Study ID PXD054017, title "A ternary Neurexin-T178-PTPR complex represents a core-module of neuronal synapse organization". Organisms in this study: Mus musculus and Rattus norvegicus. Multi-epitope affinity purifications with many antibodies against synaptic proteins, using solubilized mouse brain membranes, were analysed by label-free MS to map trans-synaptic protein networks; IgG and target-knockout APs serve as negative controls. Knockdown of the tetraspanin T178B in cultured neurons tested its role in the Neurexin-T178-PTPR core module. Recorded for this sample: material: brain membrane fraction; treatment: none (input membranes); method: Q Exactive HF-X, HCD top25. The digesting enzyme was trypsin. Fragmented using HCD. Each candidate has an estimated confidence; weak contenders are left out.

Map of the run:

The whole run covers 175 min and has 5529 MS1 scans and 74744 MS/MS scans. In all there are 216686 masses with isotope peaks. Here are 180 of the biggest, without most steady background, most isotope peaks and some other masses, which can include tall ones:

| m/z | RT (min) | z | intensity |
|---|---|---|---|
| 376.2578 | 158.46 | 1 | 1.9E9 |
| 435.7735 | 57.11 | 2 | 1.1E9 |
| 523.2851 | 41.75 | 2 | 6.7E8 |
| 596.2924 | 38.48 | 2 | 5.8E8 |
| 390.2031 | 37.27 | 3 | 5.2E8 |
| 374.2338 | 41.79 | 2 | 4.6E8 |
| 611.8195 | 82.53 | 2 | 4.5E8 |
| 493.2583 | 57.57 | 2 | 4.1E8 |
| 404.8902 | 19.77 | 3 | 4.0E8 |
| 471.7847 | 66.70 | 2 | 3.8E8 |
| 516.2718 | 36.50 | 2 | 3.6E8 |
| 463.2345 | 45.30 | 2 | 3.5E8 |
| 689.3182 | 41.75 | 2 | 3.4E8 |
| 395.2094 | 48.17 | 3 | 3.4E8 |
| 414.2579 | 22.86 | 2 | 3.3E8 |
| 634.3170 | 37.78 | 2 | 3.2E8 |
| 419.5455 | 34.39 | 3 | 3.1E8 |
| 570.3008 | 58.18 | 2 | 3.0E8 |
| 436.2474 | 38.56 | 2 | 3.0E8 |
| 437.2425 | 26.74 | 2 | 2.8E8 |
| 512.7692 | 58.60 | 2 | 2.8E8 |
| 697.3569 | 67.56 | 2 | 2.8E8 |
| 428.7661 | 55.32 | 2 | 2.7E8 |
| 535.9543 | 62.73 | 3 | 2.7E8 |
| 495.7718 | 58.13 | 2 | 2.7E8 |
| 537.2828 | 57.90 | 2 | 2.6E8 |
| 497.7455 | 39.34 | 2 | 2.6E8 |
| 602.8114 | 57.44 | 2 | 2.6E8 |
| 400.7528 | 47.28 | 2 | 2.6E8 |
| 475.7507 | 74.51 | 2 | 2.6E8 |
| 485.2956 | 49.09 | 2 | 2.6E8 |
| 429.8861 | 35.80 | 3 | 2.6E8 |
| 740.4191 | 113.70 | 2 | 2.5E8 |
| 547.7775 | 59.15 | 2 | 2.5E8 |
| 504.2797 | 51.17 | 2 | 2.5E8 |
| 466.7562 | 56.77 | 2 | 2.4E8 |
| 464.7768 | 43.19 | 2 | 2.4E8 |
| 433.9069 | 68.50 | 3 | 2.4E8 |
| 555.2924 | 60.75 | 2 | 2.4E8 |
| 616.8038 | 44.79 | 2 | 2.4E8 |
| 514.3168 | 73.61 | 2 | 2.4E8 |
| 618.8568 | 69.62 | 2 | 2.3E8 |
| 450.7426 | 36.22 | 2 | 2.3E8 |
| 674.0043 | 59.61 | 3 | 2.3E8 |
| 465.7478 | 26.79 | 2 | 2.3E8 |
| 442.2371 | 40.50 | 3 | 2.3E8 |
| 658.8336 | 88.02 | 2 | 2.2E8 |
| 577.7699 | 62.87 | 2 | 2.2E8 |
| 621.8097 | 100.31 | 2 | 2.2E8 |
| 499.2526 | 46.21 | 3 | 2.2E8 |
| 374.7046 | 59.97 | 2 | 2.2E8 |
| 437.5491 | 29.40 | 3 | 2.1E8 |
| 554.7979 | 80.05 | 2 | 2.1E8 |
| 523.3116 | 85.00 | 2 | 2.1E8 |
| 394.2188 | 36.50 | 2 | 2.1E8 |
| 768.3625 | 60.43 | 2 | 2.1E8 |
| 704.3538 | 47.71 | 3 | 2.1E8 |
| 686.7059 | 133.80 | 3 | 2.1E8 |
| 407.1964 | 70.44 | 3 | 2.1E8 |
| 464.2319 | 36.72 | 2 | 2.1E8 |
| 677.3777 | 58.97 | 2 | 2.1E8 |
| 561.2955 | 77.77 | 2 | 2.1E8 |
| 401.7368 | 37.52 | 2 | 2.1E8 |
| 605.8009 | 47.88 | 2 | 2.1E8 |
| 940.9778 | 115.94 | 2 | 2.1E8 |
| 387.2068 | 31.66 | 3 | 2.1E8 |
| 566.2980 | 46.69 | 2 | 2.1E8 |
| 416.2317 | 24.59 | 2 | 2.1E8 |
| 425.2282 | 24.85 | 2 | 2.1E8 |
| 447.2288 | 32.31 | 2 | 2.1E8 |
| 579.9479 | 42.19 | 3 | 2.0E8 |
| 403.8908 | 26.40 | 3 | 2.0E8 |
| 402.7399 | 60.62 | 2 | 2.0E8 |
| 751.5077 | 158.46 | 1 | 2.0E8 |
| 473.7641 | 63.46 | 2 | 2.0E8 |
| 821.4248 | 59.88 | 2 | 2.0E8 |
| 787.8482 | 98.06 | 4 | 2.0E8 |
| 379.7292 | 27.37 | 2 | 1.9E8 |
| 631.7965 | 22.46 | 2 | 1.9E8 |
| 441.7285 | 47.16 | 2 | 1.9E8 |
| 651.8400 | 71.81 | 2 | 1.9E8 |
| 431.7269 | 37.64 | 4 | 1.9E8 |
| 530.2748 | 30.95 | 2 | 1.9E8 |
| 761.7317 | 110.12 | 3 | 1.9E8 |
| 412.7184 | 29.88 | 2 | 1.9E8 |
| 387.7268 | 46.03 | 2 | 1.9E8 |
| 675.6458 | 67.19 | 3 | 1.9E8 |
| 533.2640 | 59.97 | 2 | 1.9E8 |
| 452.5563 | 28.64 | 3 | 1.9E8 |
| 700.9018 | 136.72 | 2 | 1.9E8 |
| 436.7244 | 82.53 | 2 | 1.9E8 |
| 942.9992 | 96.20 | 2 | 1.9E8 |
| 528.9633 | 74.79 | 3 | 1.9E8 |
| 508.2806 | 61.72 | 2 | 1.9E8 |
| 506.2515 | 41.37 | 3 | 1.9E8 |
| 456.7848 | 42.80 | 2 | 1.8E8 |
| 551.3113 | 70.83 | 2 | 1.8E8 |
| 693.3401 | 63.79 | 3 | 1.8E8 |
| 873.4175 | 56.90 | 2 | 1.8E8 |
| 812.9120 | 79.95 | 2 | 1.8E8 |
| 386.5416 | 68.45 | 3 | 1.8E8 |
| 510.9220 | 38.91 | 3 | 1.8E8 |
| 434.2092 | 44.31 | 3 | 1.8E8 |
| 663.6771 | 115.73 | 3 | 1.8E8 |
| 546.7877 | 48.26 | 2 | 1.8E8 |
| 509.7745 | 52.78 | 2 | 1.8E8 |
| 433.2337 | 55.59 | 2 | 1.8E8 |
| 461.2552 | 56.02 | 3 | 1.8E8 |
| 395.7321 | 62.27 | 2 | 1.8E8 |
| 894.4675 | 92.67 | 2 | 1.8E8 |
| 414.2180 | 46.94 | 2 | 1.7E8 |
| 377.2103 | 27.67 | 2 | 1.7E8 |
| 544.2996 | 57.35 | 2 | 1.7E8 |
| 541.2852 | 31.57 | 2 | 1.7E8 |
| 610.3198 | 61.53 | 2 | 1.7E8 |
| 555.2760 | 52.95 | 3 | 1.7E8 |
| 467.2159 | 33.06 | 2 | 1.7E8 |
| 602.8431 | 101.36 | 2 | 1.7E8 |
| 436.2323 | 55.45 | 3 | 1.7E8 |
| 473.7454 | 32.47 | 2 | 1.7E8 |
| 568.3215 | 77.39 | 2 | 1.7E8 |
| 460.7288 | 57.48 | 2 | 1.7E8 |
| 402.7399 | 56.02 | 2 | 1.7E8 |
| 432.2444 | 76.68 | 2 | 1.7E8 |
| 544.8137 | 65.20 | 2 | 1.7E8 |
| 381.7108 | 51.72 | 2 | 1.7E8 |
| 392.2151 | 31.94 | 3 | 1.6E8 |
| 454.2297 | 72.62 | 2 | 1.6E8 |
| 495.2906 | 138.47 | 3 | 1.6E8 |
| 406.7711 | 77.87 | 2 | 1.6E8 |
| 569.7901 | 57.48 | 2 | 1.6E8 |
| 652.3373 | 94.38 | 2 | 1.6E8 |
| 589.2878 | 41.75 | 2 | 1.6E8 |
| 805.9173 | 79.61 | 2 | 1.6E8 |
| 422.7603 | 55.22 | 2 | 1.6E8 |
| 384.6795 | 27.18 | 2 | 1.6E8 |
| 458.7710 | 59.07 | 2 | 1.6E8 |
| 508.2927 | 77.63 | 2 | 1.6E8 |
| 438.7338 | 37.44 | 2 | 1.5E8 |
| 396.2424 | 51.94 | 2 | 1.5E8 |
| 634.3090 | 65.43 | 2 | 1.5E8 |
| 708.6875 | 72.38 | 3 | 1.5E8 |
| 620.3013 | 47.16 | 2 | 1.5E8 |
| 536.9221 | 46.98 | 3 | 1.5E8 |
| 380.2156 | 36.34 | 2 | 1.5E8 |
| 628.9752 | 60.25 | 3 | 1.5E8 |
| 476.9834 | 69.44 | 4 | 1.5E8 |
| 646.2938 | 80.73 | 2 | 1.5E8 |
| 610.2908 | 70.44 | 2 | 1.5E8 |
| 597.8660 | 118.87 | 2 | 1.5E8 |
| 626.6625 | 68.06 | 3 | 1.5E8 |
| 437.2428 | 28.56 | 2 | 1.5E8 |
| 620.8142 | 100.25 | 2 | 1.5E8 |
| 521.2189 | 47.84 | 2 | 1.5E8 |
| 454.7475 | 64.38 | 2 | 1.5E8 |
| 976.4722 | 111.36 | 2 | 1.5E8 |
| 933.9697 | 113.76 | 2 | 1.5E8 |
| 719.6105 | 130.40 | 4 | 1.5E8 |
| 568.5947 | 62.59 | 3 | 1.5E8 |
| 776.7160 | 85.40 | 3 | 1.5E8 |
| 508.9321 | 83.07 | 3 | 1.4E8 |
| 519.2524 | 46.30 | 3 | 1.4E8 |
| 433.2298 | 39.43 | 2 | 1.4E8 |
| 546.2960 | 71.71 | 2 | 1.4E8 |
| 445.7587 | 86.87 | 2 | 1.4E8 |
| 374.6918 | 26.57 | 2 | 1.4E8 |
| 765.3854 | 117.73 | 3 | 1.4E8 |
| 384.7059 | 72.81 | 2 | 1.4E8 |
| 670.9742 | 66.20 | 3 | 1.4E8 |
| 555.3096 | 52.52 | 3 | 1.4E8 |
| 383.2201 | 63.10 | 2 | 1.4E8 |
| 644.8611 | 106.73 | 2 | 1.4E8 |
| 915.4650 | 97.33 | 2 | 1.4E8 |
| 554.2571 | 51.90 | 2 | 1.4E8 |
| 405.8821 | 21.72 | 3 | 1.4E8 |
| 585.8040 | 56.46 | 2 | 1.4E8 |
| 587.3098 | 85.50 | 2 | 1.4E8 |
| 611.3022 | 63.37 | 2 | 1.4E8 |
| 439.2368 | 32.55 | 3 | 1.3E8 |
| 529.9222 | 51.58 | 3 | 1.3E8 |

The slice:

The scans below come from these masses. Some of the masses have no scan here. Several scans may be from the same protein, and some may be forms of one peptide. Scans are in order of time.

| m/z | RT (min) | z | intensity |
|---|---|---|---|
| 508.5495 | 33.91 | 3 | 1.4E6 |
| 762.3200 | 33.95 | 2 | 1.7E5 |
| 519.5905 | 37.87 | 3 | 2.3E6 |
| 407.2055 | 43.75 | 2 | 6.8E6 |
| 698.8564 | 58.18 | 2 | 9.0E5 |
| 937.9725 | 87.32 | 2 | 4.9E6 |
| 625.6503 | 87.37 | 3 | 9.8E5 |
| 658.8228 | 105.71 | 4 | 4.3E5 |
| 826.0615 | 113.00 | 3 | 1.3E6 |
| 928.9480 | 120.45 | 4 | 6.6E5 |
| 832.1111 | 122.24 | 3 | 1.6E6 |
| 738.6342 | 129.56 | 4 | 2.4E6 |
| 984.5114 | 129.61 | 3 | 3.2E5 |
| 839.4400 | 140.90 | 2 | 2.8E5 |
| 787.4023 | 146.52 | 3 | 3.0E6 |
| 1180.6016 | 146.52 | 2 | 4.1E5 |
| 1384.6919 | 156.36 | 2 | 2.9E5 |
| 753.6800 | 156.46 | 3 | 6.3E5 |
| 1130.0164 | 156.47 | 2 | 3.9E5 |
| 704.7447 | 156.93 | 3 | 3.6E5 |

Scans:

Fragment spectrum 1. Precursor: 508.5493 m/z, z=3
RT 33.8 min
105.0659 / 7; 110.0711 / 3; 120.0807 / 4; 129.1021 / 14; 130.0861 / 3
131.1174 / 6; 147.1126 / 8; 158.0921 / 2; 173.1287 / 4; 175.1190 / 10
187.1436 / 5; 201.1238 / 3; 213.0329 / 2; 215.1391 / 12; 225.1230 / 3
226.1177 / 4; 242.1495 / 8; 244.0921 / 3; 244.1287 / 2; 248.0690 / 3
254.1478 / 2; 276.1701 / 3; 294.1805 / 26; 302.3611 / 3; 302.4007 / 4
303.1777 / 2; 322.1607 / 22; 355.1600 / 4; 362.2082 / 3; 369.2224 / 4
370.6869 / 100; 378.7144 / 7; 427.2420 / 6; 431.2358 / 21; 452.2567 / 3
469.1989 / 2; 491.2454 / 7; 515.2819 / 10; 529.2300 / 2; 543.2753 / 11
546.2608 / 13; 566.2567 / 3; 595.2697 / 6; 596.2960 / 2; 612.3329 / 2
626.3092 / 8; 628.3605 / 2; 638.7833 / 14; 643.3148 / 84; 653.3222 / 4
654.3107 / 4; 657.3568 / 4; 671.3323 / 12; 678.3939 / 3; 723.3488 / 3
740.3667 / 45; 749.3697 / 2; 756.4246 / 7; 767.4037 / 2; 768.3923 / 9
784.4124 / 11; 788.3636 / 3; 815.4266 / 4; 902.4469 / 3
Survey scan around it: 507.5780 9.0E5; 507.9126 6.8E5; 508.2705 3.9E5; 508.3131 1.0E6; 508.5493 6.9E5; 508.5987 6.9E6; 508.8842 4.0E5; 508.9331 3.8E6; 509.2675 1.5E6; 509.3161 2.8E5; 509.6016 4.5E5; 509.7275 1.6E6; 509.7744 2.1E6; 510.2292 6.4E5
Call: SC[Carbamidomethyl]SC[Carbamidomethyl]C[Carbamidomethyl]LC[Carbamidomethyl]PARPR
P(correct): 0.90
Could also be: none
From: Diacylglycerol lipase-alpha (Dagla, Q6WQJ1)
Fragment assignments:
- y1, 175.1190
- y9++, 595.2697
- y10++, 638.7833
- b2, 248.0690
- y1-NH3, 158.0921

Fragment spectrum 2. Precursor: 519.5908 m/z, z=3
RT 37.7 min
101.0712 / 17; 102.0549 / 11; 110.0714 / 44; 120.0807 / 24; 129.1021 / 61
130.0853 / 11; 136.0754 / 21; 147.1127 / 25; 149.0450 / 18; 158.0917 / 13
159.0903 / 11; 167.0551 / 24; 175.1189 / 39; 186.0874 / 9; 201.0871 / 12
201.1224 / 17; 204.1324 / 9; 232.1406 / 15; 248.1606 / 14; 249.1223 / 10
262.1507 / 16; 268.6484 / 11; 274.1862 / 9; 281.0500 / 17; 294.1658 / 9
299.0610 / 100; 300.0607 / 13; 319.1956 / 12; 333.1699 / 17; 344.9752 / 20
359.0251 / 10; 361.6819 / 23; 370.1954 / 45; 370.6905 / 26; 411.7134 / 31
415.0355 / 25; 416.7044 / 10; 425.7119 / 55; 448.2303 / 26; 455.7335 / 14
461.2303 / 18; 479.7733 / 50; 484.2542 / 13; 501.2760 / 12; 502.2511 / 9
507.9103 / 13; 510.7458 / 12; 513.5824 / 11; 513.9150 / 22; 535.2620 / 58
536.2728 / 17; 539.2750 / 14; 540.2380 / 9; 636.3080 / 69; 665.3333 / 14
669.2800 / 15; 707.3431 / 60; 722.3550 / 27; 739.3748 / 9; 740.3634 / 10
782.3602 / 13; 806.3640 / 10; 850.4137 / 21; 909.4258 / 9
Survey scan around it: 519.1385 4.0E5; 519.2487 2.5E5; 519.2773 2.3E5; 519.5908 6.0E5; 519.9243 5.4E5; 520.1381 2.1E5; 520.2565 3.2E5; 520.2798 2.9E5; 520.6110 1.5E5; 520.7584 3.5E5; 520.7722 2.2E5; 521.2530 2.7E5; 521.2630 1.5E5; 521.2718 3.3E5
Call: HRLEEGQATSWSR
P(correct): 0.99
Could also be: none
From: Diacylglycerol lipase-alpha (Dagla, Q6WQJ1)
Fragment assignments:
- y1, 175.1189
- y2, 262.1507
- y3, 448.2303
- y4, 535.2620
- y5, 636.3080
- y6, 707.3431
- b2, 294.1658
- b3++, 204.1324
- b4++, 268.6484
- b5, 665.3333
- b5++, 333.1699
- b6, 722.3550
- b6++, 361.6819
- b7, 850.4137
- b7++, 425.7119
- b8++, 461.2303
- y1-NH3, 158.0917
- b7-H2O++, 416.7044
- precursor-H2O+++, 513.5824
- precursor-NH3+++, 513.9150
- int GQ, 186.0874
- Imm-Q, 101.0712
- Imm-E, 102.0549
- Imm-H, 110.0714
- Imm-W, 159.0903
- y4 isotope, 536.2728

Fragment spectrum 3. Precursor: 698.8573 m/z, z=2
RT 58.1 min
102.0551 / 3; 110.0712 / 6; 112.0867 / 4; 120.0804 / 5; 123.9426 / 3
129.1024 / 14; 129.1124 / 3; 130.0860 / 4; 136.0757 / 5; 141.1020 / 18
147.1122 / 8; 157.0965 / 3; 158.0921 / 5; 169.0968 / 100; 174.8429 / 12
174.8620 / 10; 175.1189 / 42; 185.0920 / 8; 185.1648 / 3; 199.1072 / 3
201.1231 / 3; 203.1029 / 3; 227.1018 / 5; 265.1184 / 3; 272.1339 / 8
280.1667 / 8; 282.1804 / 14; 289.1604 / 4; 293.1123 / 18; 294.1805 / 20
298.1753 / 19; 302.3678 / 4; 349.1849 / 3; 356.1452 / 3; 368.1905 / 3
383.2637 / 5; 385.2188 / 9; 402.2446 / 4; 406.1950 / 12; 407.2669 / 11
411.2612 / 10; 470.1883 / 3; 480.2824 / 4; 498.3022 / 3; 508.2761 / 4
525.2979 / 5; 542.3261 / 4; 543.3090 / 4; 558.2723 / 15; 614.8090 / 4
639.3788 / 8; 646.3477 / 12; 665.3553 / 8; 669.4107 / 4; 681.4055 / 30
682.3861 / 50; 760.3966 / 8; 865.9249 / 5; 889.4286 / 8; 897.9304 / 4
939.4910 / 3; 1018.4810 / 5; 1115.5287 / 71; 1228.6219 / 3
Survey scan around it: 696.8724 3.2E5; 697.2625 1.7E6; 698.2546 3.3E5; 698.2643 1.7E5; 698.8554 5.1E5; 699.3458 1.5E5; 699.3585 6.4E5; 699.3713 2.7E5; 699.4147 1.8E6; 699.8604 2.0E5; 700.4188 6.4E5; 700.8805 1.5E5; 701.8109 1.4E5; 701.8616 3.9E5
Call: PAIPEENPSLSSR
P(correct): 0.99
Could also be: none
From: Diacylglycerol lipase-alpha (Dagla, Q6WQJ1)
Fragment assignments:
- y1, 175.1189
- y3, 349.1849
- y6, 646.3477
- y7, 760.3966
- y8, 889.4286
- y9, 1018.4810
- y10, 1115.5287
- y10++, 558.2723
- y11, 1228.6219
- y11++, 614.8090
- b2, 169.0968
- b3, 282.1804
- b5, 508.2761
- y1-NH3, 158.0921
- a2, 141.1020
- a5, 480.2824
- int PS-CO, 157.0965
- int PS, 185.0920
- int PE-CO, 199.1072
- int SL, 201.1231
- int PE, 227.1018
- int PSL-H2O, 280.1667
- int PSL, 298.1753
- int PEE, 356.1452
- int PEEN, 470.1883
- Imm-E, 102.0551
- Imm-R-NH3, 112.0867
- Imm-R, 129.1124

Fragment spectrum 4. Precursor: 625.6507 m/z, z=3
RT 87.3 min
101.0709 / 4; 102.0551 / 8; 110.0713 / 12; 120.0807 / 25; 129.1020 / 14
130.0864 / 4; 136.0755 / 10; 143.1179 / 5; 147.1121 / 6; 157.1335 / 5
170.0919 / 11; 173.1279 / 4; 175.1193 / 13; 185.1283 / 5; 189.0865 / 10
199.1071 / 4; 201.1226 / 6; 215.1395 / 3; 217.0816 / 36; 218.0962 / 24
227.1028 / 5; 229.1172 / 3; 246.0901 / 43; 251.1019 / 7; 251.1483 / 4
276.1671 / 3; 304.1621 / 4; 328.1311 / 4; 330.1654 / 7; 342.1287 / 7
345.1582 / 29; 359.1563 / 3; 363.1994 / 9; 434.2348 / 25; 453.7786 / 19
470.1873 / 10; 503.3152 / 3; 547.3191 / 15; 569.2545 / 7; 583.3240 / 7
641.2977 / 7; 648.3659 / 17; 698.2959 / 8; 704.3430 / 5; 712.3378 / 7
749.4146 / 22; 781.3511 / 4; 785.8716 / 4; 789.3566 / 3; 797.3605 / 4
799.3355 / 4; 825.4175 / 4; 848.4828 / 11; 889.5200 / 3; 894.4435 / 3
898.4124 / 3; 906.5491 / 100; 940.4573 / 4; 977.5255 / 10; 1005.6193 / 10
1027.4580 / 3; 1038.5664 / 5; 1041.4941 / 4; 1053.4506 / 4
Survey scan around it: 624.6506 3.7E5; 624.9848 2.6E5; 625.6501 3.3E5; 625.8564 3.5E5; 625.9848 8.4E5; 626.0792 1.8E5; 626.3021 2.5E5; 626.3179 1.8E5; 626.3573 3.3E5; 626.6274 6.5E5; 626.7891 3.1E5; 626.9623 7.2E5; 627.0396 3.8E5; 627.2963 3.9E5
Call: SELPEDQVEVTTLASTR
P(correct): 0.99
Could also be: none
From: Diacylglycerol lipase-alpha (Dagla, Q6WQJ1)
Fragment assignments:
- y1, 175.1193
- y2, 276.1671
- y3, 363.1994
- y4, 434.2348
- y5, 547.3191
- y6, 648.3659
- y7, 749.4146
- y8, 848.4828
- y9, 977.5255
- b2, 217.0816
- b3, 330.1654
- b8, 898.4124
- b9, 1027.4580
- a2, 189.0865
- int PED, 342.1287
- int PEDQ, 470.1873
- int PEDQV, 569.2545
- int PEDQVE, 698.2959
- Imm-Q, 101.0709
- Imm-E, 102.0551

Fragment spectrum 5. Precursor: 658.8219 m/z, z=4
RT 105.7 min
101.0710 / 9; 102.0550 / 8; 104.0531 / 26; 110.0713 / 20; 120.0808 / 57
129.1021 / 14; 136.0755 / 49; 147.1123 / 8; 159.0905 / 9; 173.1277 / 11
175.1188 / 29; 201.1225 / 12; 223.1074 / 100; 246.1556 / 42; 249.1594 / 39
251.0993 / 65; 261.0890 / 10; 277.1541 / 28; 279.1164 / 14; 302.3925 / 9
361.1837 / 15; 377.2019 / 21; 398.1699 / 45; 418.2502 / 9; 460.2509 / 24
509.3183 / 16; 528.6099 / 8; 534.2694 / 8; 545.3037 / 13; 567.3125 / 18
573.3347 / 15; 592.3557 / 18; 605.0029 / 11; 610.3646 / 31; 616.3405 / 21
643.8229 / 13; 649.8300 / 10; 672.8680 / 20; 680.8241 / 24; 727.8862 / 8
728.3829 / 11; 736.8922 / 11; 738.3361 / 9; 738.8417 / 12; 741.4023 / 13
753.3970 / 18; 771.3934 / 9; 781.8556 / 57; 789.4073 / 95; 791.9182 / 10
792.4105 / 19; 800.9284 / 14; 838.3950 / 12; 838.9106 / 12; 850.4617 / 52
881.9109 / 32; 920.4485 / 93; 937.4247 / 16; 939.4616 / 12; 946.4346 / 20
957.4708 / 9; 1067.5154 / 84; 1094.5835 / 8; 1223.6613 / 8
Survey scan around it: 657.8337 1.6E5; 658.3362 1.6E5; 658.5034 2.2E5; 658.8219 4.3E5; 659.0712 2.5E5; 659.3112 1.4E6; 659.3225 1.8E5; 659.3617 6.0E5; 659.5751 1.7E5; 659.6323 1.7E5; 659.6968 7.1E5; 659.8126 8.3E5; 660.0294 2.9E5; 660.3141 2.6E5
Call: RAPLATMESLSDTESLYSFDSRR
P(correct): 0.90
Could also be: none
From: Diacylglycerol lipase-alpha (Dagla, Q6WQJ1)
Fragment assignments:
- y1, 175.1188
- y3, 418.2502
- y11++, 680.8241
- y12++, 738.3361
- y13++, 781.8556
- y14++, 838.3950
- y15++, 881.9109
- y16++, 946.4346
- b5, 509.3183
- b6, 610.3646
- b7, 741.4023
- b9, 957.4708
- y16-H2O++, 937.4247
- b5-H2O++, 246.1556
- b6-H2O, 592.3557
- b9-H2O, 939.4616
- int YSF, 398.1699
- Imm-E, 102.0550
- Imm-M, 104.0531
- Imm-F, 120.0808
- Imm-Y, 136.0755
- y12++ isotope, 738.8417
- y14++ isotope, 838.9106
Likely also present: YLVQQHLDLLHALQER (3+), giving b2 277.1541, y4 545.3037, y5 616.3405, y6 753.3970, y9 1094.5835, b10 1223.6613

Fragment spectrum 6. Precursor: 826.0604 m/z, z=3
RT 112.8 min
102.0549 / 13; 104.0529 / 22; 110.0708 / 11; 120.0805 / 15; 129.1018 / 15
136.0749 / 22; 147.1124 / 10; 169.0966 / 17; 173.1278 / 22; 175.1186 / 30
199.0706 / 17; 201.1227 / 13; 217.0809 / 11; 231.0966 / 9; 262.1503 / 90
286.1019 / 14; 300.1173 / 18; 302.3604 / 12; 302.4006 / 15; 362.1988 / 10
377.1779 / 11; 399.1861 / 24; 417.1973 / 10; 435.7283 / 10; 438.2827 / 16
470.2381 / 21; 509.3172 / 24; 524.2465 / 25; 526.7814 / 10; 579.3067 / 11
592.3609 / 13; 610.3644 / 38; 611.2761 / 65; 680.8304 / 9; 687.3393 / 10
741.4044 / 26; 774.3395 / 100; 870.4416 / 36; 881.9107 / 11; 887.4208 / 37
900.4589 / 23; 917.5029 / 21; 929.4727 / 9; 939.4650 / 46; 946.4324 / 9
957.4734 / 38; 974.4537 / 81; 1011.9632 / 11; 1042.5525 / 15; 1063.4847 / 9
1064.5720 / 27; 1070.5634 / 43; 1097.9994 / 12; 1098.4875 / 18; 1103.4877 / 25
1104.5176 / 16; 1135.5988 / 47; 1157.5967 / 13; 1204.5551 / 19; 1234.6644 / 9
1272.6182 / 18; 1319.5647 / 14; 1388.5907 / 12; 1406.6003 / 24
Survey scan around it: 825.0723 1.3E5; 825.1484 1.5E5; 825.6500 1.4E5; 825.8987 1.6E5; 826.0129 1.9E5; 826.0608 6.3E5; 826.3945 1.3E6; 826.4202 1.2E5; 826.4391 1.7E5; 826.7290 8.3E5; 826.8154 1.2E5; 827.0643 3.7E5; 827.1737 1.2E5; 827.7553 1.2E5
Relative to scan 5, the neutral mass is about 156.10 Da lighter. Shared peaks include scan 5's b5, b6, b7, b9 and y1. Shifted by that mass: scan 5's y3 to 262.1503 (y2 here).
Call: RAPLATMESLSDTESLYSFDSR
P(correct): 0.99
Could also be: none
From: Diacylglycerol lipase-alpha (Dagla, Q6WQJ1)
Fragment assignments:
- y1, 175.1186
- y2, 262.1503
- y3, 377.1779
- y4, 524.2465
- y5, 611.2761
- y6, 774.3395
- y7, 887.4208
- y8, 974.4537
- y9, 1103.4877
- y10, 1204.5551
- y11, 1319.5647
- y12, 1406.6003
- b4, 438.2827
- b5, 509.3172
- b6, 610.3644
- b7, 741.4044
- b8, 870.4416
- b8++, 435.7283
- b9, 957.4734
- b10, 1070.5634
- b11, 1157.5967
- b11++, 579.3067
- b12, 1272.6182
- b13++, 687.3393
- y12-H2O, 1388.5907
- b6-H2O, 592.3609
- b7-H2O++, 362.1988
- b9-H2O, 939.4650
- b9-H2O++, 470.2381
- b10-H2O++, 526.7814
- a9, 929.4727
- int AP, 169.0966
- int SL-CO, 173.1278
- int ES-H2O, 199.0706
- int SL, 201.1227
- int ES, 217.0809
- int TE, 231.0966
- Imm-E, 102.0549
- Imm-M, 104.0529
- Imm-F, 120.0805
- Imm-Y, 136.0749
Likely also present: VSETVAFTDVNSILR (2+), giving b4 417.1973, y8 917.5029, y9 1064.5720, y10 1135.5988, y11 1234.6644

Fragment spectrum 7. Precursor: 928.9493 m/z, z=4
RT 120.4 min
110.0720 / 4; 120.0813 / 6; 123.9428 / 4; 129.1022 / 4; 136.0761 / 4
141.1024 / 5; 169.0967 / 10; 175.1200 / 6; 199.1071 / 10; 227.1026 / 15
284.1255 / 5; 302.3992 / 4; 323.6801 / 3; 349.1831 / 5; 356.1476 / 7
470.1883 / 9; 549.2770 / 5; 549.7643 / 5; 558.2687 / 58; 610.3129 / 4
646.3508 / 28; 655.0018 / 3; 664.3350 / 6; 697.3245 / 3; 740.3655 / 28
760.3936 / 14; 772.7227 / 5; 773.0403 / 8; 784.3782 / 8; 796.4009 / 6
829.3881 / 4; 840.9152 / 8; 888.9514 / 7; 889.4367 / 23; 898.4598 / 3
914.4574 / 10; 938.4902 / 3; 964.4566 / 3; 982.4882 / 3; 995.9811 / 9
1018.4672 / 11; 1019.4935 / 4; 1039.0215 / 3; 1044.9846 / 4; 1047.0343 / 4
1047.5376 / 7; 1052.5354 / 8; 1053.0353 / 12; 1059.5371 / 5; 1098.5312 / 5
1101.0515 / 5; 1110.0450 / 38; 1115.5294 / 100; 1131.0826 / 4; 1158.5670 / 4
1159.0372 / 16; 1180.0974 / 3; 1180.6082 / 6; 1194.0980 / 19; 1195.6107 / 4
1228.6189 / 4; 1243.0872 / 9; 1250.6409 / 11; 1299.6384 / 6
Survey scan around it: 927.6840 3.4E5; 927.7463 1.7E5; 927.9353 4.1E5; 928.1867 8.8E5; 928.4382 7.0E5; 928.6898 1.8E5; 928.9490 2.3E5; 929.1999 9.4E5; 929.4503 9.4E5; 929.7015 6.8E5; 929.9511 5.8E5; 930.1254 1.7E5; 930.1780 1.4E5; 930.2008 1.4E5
Relative to scan 3, the neutral mass is about 2316.07 Da heavier. Shared peaks include scan 3's y3, y6, y7, y8, y9, y10, y10++ and y11.
Call: GS[Phospho]PSLHAVLERDEGHLFYIDPAIPEENPSLSSR
P(correct): 0.60
Could also be: GSPS[Phospho]LHAVLERDEGHLFYIDPAIPEENPSLSSR [0.20]; other [0.20]
The peaks do not settle the modification site.
From: Diacylglycerol lipase-alpha (Dagla, Q6WQJ1), if the peptide is right
Fragment assignments for the first candidate:
- y1, 175.1200
- y3, 349.1831
- y6, 646.3508
- y6++, 323.6801
- y7, 760.3936
- y8, 889.4367
- y9, 1018.4672
- y10, 1115.5294
- y10++, 558.2687
- y11, 1228.6189
- y12, 1299.6384
- b18++, 1044.9846
- b20++, 1159.0372
- b20+++, 773.0403
- b22++, 1243.0872
- y10-NH3++, 549.7643
- b15-H3PO4++, 784.3782
- b16-H3PO4++, 840.9152
- b17-H3PO4++, 914.4574
- b18-H3PO4++, 995.9811
- b19-H3PO4++, 1052.5354
- b20-H3PO4++, 1110.0450
- b21-H3PO4++, 1158.5670
- b22-H3PO4++, 1194.0980
- b23-H3PO4++, 1250.6409
- int PA-CO, 141.1024
- int PA, 169.0967
- int PE-CO, 199.1071
- int PE, 227.1026
- int DPA, 284.1255
- int PEE, 356.1476
- int PEEN, 470.1883
- Imm-H, 110.0720
- Imm-F, 120.0813
- Imm-Y, 136.0761
- b19-H3PO4++ isotope, 1053.0353

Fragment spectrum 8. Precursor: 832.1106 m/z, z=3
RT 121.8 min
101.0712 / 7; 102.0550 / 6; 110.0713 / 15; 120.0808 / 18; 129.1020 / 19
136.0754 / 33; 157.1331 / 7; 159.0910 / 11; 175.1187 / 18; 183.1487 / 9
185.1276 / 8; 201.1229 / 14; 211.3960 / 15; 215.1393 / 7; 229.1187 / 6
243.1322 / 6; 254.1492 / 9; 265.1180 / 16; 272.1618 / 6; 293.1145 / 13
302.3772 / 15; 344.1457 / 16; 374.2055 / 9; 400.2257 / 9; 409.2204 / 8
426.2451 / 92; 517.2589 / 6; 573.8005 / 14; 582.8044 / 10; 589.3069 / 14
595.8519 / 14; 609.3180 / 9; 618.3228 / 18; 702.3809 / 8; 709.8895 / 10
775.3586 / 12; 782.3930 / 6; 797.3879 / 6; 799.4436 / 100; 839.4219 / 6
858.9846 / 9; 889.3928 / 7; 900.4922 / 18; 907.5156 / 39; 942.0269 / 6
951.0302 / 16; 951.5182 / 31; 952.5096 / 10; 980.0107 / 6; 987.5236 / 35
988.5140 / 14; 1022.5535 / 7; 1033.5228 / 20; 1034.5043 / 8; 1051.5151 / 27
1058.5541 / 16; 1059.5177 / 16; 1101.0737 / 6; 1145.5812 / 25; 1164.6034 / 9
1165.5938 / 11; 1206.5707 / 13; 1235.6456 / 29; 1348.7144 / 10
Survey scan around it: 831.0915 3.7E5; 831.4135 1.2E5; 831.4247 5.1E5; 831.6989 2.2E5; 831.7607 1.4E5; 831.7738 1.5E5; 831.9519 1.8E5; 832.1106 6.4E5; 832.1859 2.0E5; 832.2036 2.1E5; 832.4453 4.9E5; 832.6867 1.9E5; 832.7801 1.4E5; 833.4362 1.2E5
Call: LWTHPSDLTIALSASTPLYPPGR isolated at M+1
P(correct): 0.99
Could also be: none
From: Diacylglycerol lipase-alpha (Dagla, Q6WQJ1)
Fragment assignments:
- y1, 175.1187
- y4, 426.2451
- y5, 589.3069
- y7, 799.4436
- y7++, 400.2257
- y8, 900.4922
- y9, 987.5236
- y10, 1058.5541
- y11, 1145.5812
- b9, 1051.5151
- b10, 1164.6034
- b10++, 582.8044
- b11, 1235.6456
- b11++, 618.3228
- b12, 1348.7144
- y4-NH3, 409.2204
- b9-H2O++, 517.2589
- b10-H2O++, 573.8005
- b11-H2O++, 609.3180
- int IA-CO, 157.1331
- int IA, 185.1276
- int LS, 201.1229
- int LT, 215.1393
- int DL, 229.1187
- int ALS-H2O, 254.1492
- int ALS, 272.1618
- int PLY, 374.2055
- Imm-H, 110.0713
- Imm-Y, 136.0754
- Imm-W, 159.0910
- y9 isotope, 988.5140
- b10 isotope, 1165.5938

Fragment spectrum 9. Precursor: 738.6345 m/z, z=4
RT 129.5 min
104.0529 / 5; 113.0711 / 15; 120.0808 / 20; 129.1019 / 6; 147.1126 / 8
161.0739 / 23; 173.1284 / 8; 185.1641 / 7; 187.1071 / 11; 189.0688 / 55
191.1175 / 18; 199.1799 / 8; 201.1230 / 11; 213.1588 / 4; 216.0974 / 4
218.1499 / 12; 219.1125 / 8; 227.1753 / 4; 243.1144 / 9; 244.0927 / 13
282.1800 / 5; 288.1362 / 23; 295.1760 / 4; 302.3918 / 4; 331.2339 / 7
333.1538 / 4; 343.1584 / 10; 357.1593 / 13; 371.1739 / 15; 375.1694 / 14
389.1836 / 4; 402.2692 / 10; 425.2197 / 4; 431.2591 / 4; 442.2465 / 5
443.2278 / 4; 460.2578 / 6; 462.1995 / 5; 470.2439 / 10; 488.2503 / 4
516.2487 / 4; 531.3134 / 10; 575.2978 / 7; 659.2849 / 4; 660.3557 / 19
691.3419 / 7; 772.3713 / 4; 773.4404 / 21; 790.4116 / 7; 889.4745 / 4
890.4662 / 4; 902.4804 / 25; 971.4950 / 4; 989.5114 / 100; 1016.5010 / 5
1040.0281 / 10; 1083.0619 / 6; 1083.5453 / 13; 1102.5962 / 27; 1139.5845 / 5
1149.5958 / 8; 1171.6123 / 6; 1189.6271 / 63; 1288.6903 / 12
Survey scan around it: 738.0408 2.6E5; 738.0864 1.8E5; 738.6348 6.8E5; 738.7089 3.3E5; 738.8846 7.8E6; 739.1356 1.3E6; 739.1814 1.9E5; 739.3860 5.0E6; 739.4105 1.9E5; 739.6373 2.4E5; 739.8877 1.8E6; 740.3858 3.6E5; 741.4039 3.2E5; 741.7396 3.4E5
Call: AFNEVIISPAMLHEHLPYVVMEGLNK
P(correct): 0.90
Could also be: none
From: Diacylglycerol lipase-alpha (Dagla, Q6WQJ1)
Fragment assignments:
- y1, 147.1126
- y4, 431.2591
- y6, 691.3419
- y7, 790.4116
- y8, 889.4745
- y10, 1149.5958
- y10++, 575.2978
- y20++, 1139.5845
- b2, 219.1125
- b3, 333.1538
- b4, 462.1995
- y1-H2O, 129.1019
- a2, 191.1175
- Imm-M, 104.0529
- Imm-F, 120.0808
- y8 isotope, 890.4662
Likely also present: GMVSLSEIEEALAK (2+), giving b2 189.0688, y2 218.1499, b3 288.1362, y3 331.2339, b4 375.1694, y4 402.2692, b5 488.2503, y5 531.3134, y6 660.3557, y7 773.4404, y8 902.4804, y9 989.5114, y10 1102.5962, y11 1189.6271, y12 1288.6903

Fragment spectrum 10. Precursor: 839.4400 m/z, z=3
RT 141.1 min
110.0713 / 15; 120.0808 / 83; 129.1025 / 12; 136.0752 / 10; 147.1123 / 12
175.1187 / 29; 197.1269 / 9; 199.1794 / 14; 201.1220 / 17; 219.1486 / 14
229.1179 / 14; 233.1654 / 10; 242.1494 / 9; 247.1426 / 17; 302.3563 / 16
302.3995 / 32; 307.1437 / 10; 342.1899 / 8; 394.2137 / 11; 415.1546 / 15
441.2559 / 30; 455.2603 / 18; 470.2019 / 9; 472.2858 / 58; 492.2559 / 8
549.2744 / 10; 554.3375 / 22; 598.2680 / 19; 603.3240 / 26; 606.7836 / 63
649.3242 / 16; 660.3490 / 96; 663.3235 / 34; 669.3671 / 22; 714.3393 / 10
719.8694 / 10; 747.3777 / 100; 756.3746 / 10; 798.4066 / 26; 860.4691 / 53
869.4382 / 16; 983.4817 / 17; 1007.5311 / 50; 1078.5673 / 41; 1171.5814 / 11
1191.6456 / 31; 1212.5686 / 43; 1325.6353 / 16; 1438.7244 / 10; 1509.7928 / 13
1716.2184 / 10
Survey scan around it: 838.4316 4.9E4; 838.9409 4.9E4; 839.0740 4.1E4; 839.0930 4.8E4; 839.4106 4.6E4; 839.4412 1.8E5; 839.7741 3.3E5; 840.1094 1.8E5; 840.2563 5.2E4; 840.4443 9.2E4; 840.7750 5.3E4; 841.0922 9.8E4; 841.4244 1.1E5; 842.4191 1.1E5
Call: RNAVLDEANNDILAFLSGMPVTR
P(correct): 0.99
Could also be: none
From: Diacylglycerol lipase-alpha (Dagla, Q6WQJ1)
Fragment assignments:
- y1, 175.1187
- y4, 472.2858
- y5, 603.3240
- y6, 660.3490
- y7, 747.3777
- y8, 860.4691
- y9, 1007.5311
- y10, 1078.5673
- y11, 1191.6456
- b2++, 136.0752
- b3, 342.1899
- b4, 441.2559
- b5, 554.3375
- b6, 669.3671
- b7, 798.4066
- b8, 869.4382
- b9, 983.4817
- b9++, 492.2559
- b10++, 549.2744
- b11, 1212.5686
- b11++, 606.7836
- b12, 1325.6353
- b12++, 663.3235
- b13, 1438.7244
- b13++, 719.8694
- b14, 1509.7928
- b22++, 1171.5814
- y4-NH3, 455.2603
- b11-NH3++, 598.2680
- int PV, 197.1269
- int LS, 201.1220
- int LD, 229.1179
- int ANND, 415.1546
- Imm-F, 120.0808

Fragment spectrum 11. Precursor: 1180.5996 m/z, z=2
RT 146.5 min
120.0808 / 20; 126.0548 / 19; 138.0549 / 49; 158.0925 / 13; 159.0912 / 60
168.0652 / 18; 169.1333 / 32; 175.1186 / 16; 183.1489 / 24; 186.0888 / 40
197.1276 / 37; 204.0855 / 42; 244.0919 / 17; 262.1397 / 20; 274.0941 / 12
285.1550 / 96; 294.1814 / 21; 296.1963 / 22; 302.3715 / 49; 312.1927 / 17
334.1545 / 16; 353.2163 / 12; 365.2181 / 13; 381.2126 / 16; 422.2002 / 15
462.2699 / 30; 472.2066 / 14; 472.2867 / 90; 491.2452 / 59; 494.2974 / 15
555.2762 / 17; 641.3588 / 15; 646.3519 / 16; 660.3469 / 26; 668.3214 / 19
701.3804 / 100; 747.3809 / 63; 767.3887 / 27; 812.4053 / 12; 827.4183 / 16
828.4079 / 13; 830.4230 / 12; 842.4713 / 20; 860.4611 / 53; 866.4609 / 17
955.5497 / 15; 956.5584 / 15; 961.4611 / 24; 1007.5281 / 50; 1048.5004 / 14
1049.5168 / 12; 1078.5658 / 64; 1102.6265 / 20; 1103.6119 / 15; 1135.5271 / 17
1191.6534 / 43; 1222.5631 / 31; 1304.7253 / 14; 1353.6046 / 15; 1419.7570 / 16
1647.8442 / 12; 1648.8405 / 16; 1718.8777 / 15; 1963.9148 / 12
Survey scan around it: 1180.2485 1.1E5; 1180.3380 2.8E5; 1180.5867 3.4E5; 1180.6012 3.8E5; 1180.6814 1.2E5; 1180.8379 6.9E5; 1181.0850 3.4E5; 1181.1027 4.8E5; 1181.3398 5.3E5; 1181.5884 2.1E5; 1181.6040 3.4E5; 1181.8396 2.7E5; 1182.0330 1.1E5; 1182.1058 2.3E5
Against scan 10, the neutral mass is about 156.11 Da lighter. The peaks in common include that scan's y1, y4, y6, y7, y8, y9, y10 and y11.
Call: NAVLDEANNDILAFLSGMPVTR
P(correct): 0.99
Could also be: none
From: Diacylglycerol lipase-alpha (Dagla, Q6WQJ1)
Fragment assignments:
- y1, 175.1186
- y4, 472.2867
- y6, 660.3469
- y7, 747.3809
- y8, 860.4611
- y9, 1007.5281
- y10, 1078.5658
- y11, 1191.6534
- y12, 1304.7253
- y13, 1419.7570
- y15, 1647.8442
- y16, 1718.8777
- b2, 186.0888
- b3, 285.1550
- y13-H2O++, 701.3804
- b4-NH3, 381.2126
- a2, 158.0925
- int PV-CO, 169.1333
- int PV, 197.1276
- Imm-F, 120.0808
- y15 isotope, 1648.8405

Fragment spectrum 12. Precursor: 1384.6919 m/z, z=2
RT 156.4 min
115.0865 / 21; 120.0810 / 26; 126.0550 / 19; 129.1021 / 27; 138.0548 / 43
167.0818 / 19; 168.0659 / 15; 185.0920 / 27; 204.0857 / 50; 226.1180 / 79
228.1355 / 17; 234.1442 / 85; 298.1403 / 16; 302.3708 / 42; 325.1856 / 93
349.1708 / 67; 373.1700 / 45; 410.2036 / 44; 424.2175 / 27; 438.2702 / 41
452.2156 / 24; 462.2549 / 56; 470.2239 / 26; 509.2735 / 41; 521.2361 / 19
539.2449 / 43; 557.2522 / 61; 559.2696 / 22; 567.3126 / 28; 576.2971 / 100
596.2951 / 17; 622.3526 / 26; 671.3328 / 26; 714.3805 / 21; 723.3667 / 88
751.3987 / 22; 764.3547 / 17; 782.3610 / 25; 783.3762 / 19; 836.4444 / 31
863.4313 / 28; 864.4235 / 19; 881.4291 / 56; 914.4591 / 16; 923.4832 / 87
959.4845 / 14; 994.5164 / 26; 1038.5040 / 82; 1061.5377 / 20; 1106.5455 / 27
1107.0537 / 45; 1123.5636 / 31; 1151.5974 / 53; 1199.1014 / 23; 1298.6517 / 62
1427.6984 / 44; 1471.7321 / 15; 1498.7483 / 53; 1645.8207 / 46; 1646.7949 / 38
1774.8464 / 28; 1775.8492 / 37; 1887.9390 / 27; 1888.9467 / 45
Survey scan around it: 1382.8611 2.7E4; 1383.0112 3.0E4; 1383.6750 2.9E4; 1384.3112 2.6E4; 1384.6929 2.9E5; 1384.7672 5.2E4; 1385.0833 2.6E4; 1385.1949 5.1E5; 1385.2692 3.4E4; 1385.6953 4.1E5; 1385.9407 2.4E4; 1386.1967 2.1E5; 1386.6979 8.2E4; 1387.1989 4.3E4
Call: LGDSPSPQVLEFAEFIDSLFNLDSK
P(correct): 0.99
Could also be: none
From: Diacylglycerol lipase-alpha (Dagla, Q6WQJ1)
Fragment assignments:
- y2, 234.1442
- y3, 349.1708
- y4, 462.2549
- y5, 576.2971
- y6, 723.3667
- y7, 836.4444
- y8, 923.4832
- y9, 1038.5040
- y10, 1151.5974
- y11, 1298.6517
- y12, 1427.6984
- y13, 1498.7483
- y14, 1645.8207
- y15, 1774.8464
- y16, 1887.9390
- y19++, 1106.5455
- b4, 373.1700
- b5, 470.2239
- b6, 557.2522
- b8, 782.3610
- b9, 881.4291
- b10, 994.5164
- b11, 1123.5636
- y1-H2O, 129.1021
- y5-NH3, 559.2696
- b5-H2O, 452.2156
- b6-H2O, 539.2449
- b8-H2O, 764.3547
- b9-H2O, 863.4313
- b9-NH3, 864.4235
- int SP-H2O, 167.0818
- int SP, 185.0920
- int PQ, 226.1180
- int QV, 228.1355
- int PQV, 325.1856
- int PSPQ, 410.2036
- int PQVL, 438.2702
- int PSPQV, 509.2735
- int PQVLE, 567.3126
- int PSPQVL, 622.3526
- int PQVLEF, 714.3805
- Imm-F, 120.0810
- b8 isotope, 783.3762
- y19++ isotope, 1107.0537
- y15 isotope, 1775.8492
- y16 isotope, 1888.9467

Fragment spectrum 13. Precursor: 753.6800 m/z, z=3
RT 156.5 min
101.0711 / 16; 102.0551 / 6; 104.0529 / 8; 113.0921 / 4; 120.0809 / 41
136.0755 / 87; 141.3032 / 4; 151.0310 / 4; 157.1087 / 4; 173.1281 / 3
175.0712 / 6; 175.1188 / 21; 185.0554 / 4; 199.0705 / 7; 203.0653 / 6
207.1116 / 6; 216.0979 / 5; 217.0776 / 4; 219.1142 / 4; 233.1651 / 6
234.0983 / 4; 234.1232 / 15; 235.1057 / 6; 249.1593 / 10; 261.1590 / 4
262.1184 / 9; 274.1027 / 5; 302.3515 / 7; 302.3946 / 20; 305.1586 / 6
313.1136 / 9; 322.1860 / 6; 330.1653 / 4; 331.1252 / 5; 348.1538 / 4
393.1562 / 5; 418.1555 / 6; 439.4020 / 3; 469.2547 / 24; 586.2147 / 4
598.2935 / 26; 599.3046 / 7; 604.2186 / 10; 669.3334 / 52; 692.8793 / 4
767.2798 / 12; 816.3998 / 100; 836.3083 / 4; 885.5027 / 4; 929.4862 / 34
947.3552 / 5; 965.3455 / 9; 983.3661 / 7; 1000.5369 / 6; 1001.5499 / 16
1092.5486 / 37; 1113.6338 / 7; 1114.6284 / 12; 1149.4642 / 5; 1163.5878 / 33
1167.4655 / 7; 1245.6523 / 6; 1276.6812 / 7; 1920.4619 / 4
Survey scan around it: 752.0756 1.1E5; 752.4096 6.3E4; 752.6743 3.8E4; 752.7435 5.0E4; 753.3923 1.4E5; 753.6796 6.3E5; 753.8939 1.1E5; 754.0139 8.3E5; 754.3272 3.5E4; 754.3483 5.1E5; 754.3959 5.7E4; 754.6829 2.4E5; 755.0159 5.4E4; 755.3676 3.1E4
Call: DSQSDAYSEIAYLFAEFFR
P(correct): 0.99
Could also be: none
From: Diacylglycerol lipase-alpha (Dagla, Q6WQJ1)
Fragment assignments:
- y1, 175.1188
- y2, 322.1860
- y3, 469.2547
- y4, 598.2935
- y5, 669.3334
- y6, 816.3998
- y7, 929.4862
- y8, 1092.5486
- y9, 1163.5878
- y10, 1276.6812
- b2, 203.0653
- b3, 331.1252
- b4, 418.1555
- b6, 604.2186
- b7, 767.2798
- b9, 983.3661
- b11, 1167.4655
- y1-H2O, 157.1087
- y2-NH3, 305.1586
- b2-H2O, 185.0554
- b3-H2O, 313.1136
- b6-H2O, 586.2147
- b8-H2O, 836.3083
- b9-H2O, 965.3455
- b11-H2O, 1149.4642
- a2, 175.0712
- int SE-H2O, 199.0705
- int AY-CO, 207.1116
- int SQ, 216.0979
- int SE, 217.0776
- int FA, 219.1142
- int LF-CO, 233.1651
- int AY, 235.1057
- int LF, 261.1590
- int SDA, 274.1027
- int SEI, 330.1653
- int FAE, 348.1538
- Imm-Q, 101.0711
- Imm-E, 102.0551
- Imm-F, 120.0809
- Imm-Y, 136.0755
- y4 isotope, 599.3046
Likely also present: NFMLDANGELLIR (2+), giving b2 262.1184, b3 393.1562, y8 885.5027, y9 1000.5369, y10 1113.6338

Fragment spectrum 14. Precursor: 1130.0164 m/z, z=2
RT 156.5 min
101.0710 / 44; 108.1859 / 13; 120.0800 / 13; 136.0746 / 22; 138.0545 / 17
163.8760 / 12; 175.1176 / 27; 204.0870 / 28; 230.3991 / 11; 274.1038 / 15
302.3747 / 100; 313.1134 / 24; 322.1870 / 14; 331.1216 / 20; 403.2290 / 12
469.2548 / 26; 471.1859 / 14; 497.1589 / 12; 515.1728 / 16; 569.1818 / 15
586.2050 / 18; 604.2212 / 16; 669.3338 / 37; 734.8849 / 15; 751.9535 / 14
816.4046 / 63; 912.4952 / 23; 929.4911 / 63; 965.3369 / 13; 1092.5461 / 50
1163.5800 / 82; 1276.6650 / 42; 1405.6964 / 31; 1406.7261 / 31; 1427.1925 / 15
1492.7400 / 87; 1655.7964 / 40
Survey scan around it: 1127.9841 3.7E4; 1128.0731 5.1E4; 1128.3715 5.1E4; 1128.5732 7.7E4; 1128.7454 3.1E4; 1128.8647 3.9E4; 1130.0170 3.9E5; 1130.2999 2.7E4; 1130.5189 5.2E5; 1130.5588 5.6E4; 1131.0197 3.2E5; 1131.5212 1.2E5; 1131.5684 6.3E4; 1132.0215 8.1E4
The same neutral mass as scan 13, in a different charge state and at about the same time. Recurring here: scan 13's y2, y3, y5, y6, y7, y8, y9 and y10.
Call: DSQSDAYSEIAYLFAEFFR
P(correct): 0.99
Could also be: none
From: Diacylglycerol lipase-alpha (Dagla, Q6WQJ1)
Fragment assignments:
- y1, 175.1176
- y2, 322.1870
- y3, 469.2548
- y5, 669.3338
- y6, 816.4046
- y7, 929.4911
- y8, 1092.5461
- y9, 1163.5800
- y10, 1276.6650
- y11, 1405.6964
- y12, 1492.7400
- y13, 1655.7964
- b3, 331.1216
- b6, 604.2212
- b3-H2O, 313.1134
- b5-H2O, 515.1728
- b6-H2O, 586.2050
- b9-H2O, 965.3369
- int SDA, 274.1038
- Imm-Q, 101.0710
- Imm-F, 120.0800
- Imm-Y, 136.0746

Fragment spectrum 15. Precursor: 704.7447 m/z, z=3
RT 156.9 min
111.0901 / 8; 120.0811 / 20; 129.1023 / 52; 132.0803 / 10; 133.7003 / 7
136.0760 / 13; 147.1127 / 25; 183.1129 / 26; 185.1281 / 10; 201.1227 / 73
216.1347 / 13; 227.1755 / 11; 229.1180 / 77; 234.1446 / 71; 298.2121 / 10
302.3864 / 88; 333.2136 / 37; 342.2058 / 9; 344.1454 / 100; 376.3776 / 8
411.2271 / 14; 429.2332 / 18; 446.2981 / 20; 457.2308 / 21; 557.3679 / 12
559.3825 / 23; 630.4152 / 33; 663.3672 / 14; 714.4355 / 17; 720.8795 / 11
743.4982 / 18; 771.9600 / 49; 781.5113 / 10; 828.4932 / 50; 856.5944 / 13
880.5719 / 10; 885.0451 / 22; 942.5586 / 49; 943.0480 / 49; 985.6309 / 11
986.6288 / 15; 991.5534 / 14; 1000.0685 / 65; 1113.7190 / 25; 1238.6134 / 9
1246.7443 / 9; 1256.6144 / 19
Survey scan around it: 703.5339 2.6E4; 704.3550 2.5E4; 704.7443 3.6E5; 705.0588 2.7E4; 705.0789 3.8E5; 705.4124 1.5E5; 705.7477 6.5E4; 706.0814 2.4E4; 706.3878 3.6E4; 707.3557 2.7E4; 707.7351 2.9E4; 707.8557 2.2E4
Call: IDDLIDNTVKEIIALLVSK
P(correct): 0.99
Could also be: none
From: Calcium-dependent secretion activator 2 (Cadps2, Q8BYR5)
Fragment assignments:
- y1, 147.1127
- y2, 234.1446
- y3, 333.2136
- y4, 446.2981
- y5, 559.3825
- y6, 630.4152
- y7, 743.4982
- y8, 856.5944
- y9, 985.6309
- y10, 1113.7190
- y10++, 557.3679
- y13++, 714.4355
- y14++, 771.9600
- y15++, 828.4932
- y16++, 885.0451
- y17++, 942.5586
- y18++, 1000.0685
- b2, 229.1180
- b3, 344.1454
- b4, 457.2308
- y1-H2O, 129.1023
- y2-H2O, 216.1347
- y18-NH3++, 991.5534
- b11-H2O, 1238.6134
- a2, 201.1227
- a4, 429.2332
- int IA, 185.1281
- int LI, 227.1755
- int IIA, 298.2121
- int DLI, 342.2058
- y17++ isotope, 943.0480

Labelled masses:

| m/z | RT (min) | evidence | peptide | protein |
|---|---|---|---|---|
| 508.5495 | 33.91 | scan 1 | SC[Carbamidomethyl]SC[Carbamidomethyl]C[Carbamidomethyl]LC[Carbamidomethyl]PARPR | Dagla |
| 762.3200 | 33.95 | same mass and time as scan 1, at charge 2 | SC[Carbamidomethyl]SC[Carbamidomethyl]C[Carbamidomethyl]LC[Carbamidomethyl]PARPR | Dagla |
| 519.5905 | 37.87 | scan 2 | HRLEEGQATSWSR | Dagla |
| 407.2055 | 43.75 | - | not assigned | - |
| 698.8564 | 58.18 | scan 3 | PAIPEENPSLSSR | Dagla |
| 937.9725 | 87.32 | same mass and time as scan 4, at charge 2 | SELPEDQVEVTTLASTR | Dagla |
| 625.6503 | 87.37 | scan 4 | SELPEDQVEVTTLASTR | Dagla |
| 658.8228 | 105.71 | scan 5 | RAPLATMESLSDTESLYSFDSRR | Dagla |
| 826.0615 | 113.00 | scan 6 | RAPLATMESLSDTESLYSFDSR | Dagla |
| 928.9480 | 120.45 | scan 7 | GS[Phospho]PSLHAVLERDEGHLFYIDPAIPEENPSLSSR (uncertain) | Dagla, if the peptide is right |
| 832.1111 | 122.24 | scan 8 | LWTHPSDLTIALSASTPLYPPGR isolated at M+1 | Dagla |
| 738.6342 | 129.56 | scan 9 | AFNEVIISPAMLHEHLPYVVMEGLNK | Dagla |
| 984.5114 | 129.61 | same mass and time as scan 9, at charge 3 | AFNEVIISPAMLHEHLPYVVMEGLNK | Dagla |
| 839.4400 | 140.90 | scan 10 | RNAVLDEANNDILAFLSGMPVTR | Dagla |
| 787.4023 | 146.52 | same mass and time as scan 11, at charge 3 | NAVLDEANNDILAFLSGMPVTR | Dagla |
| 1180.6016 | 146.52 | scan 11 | NAVLDEANNDILAFLSGMPVTR | Dagla |
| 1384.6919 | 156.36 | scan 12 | LGDSPSPQVLEFAEFIDSLFNLDSK | Dagla |
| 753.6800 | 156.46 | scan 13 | DSQSDAYSEIAYLFAEFFR | Dagla |
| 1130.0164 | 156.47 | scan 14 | DSQSDAYSEIAYLFAEFFR | Dagla |
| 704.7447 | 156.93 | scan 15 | IDDLIDNTVKEIIALLVSK | Cadps2 |

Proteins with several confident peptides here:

- Scans 1, 2, 3, 4, 5, 6, 8, 9, 10, 11, 12, 13 and 14: 12 peptides of Diacylglycerol lipase-alpha (Dagla, Q6WQJ1). These scans cover residues 184-196, 209-227, 251-273, 323-334, 566-605, 637-662, 776-798, 827-839 and 904-928 of its 1044 residues. Scan 7 may belong here too.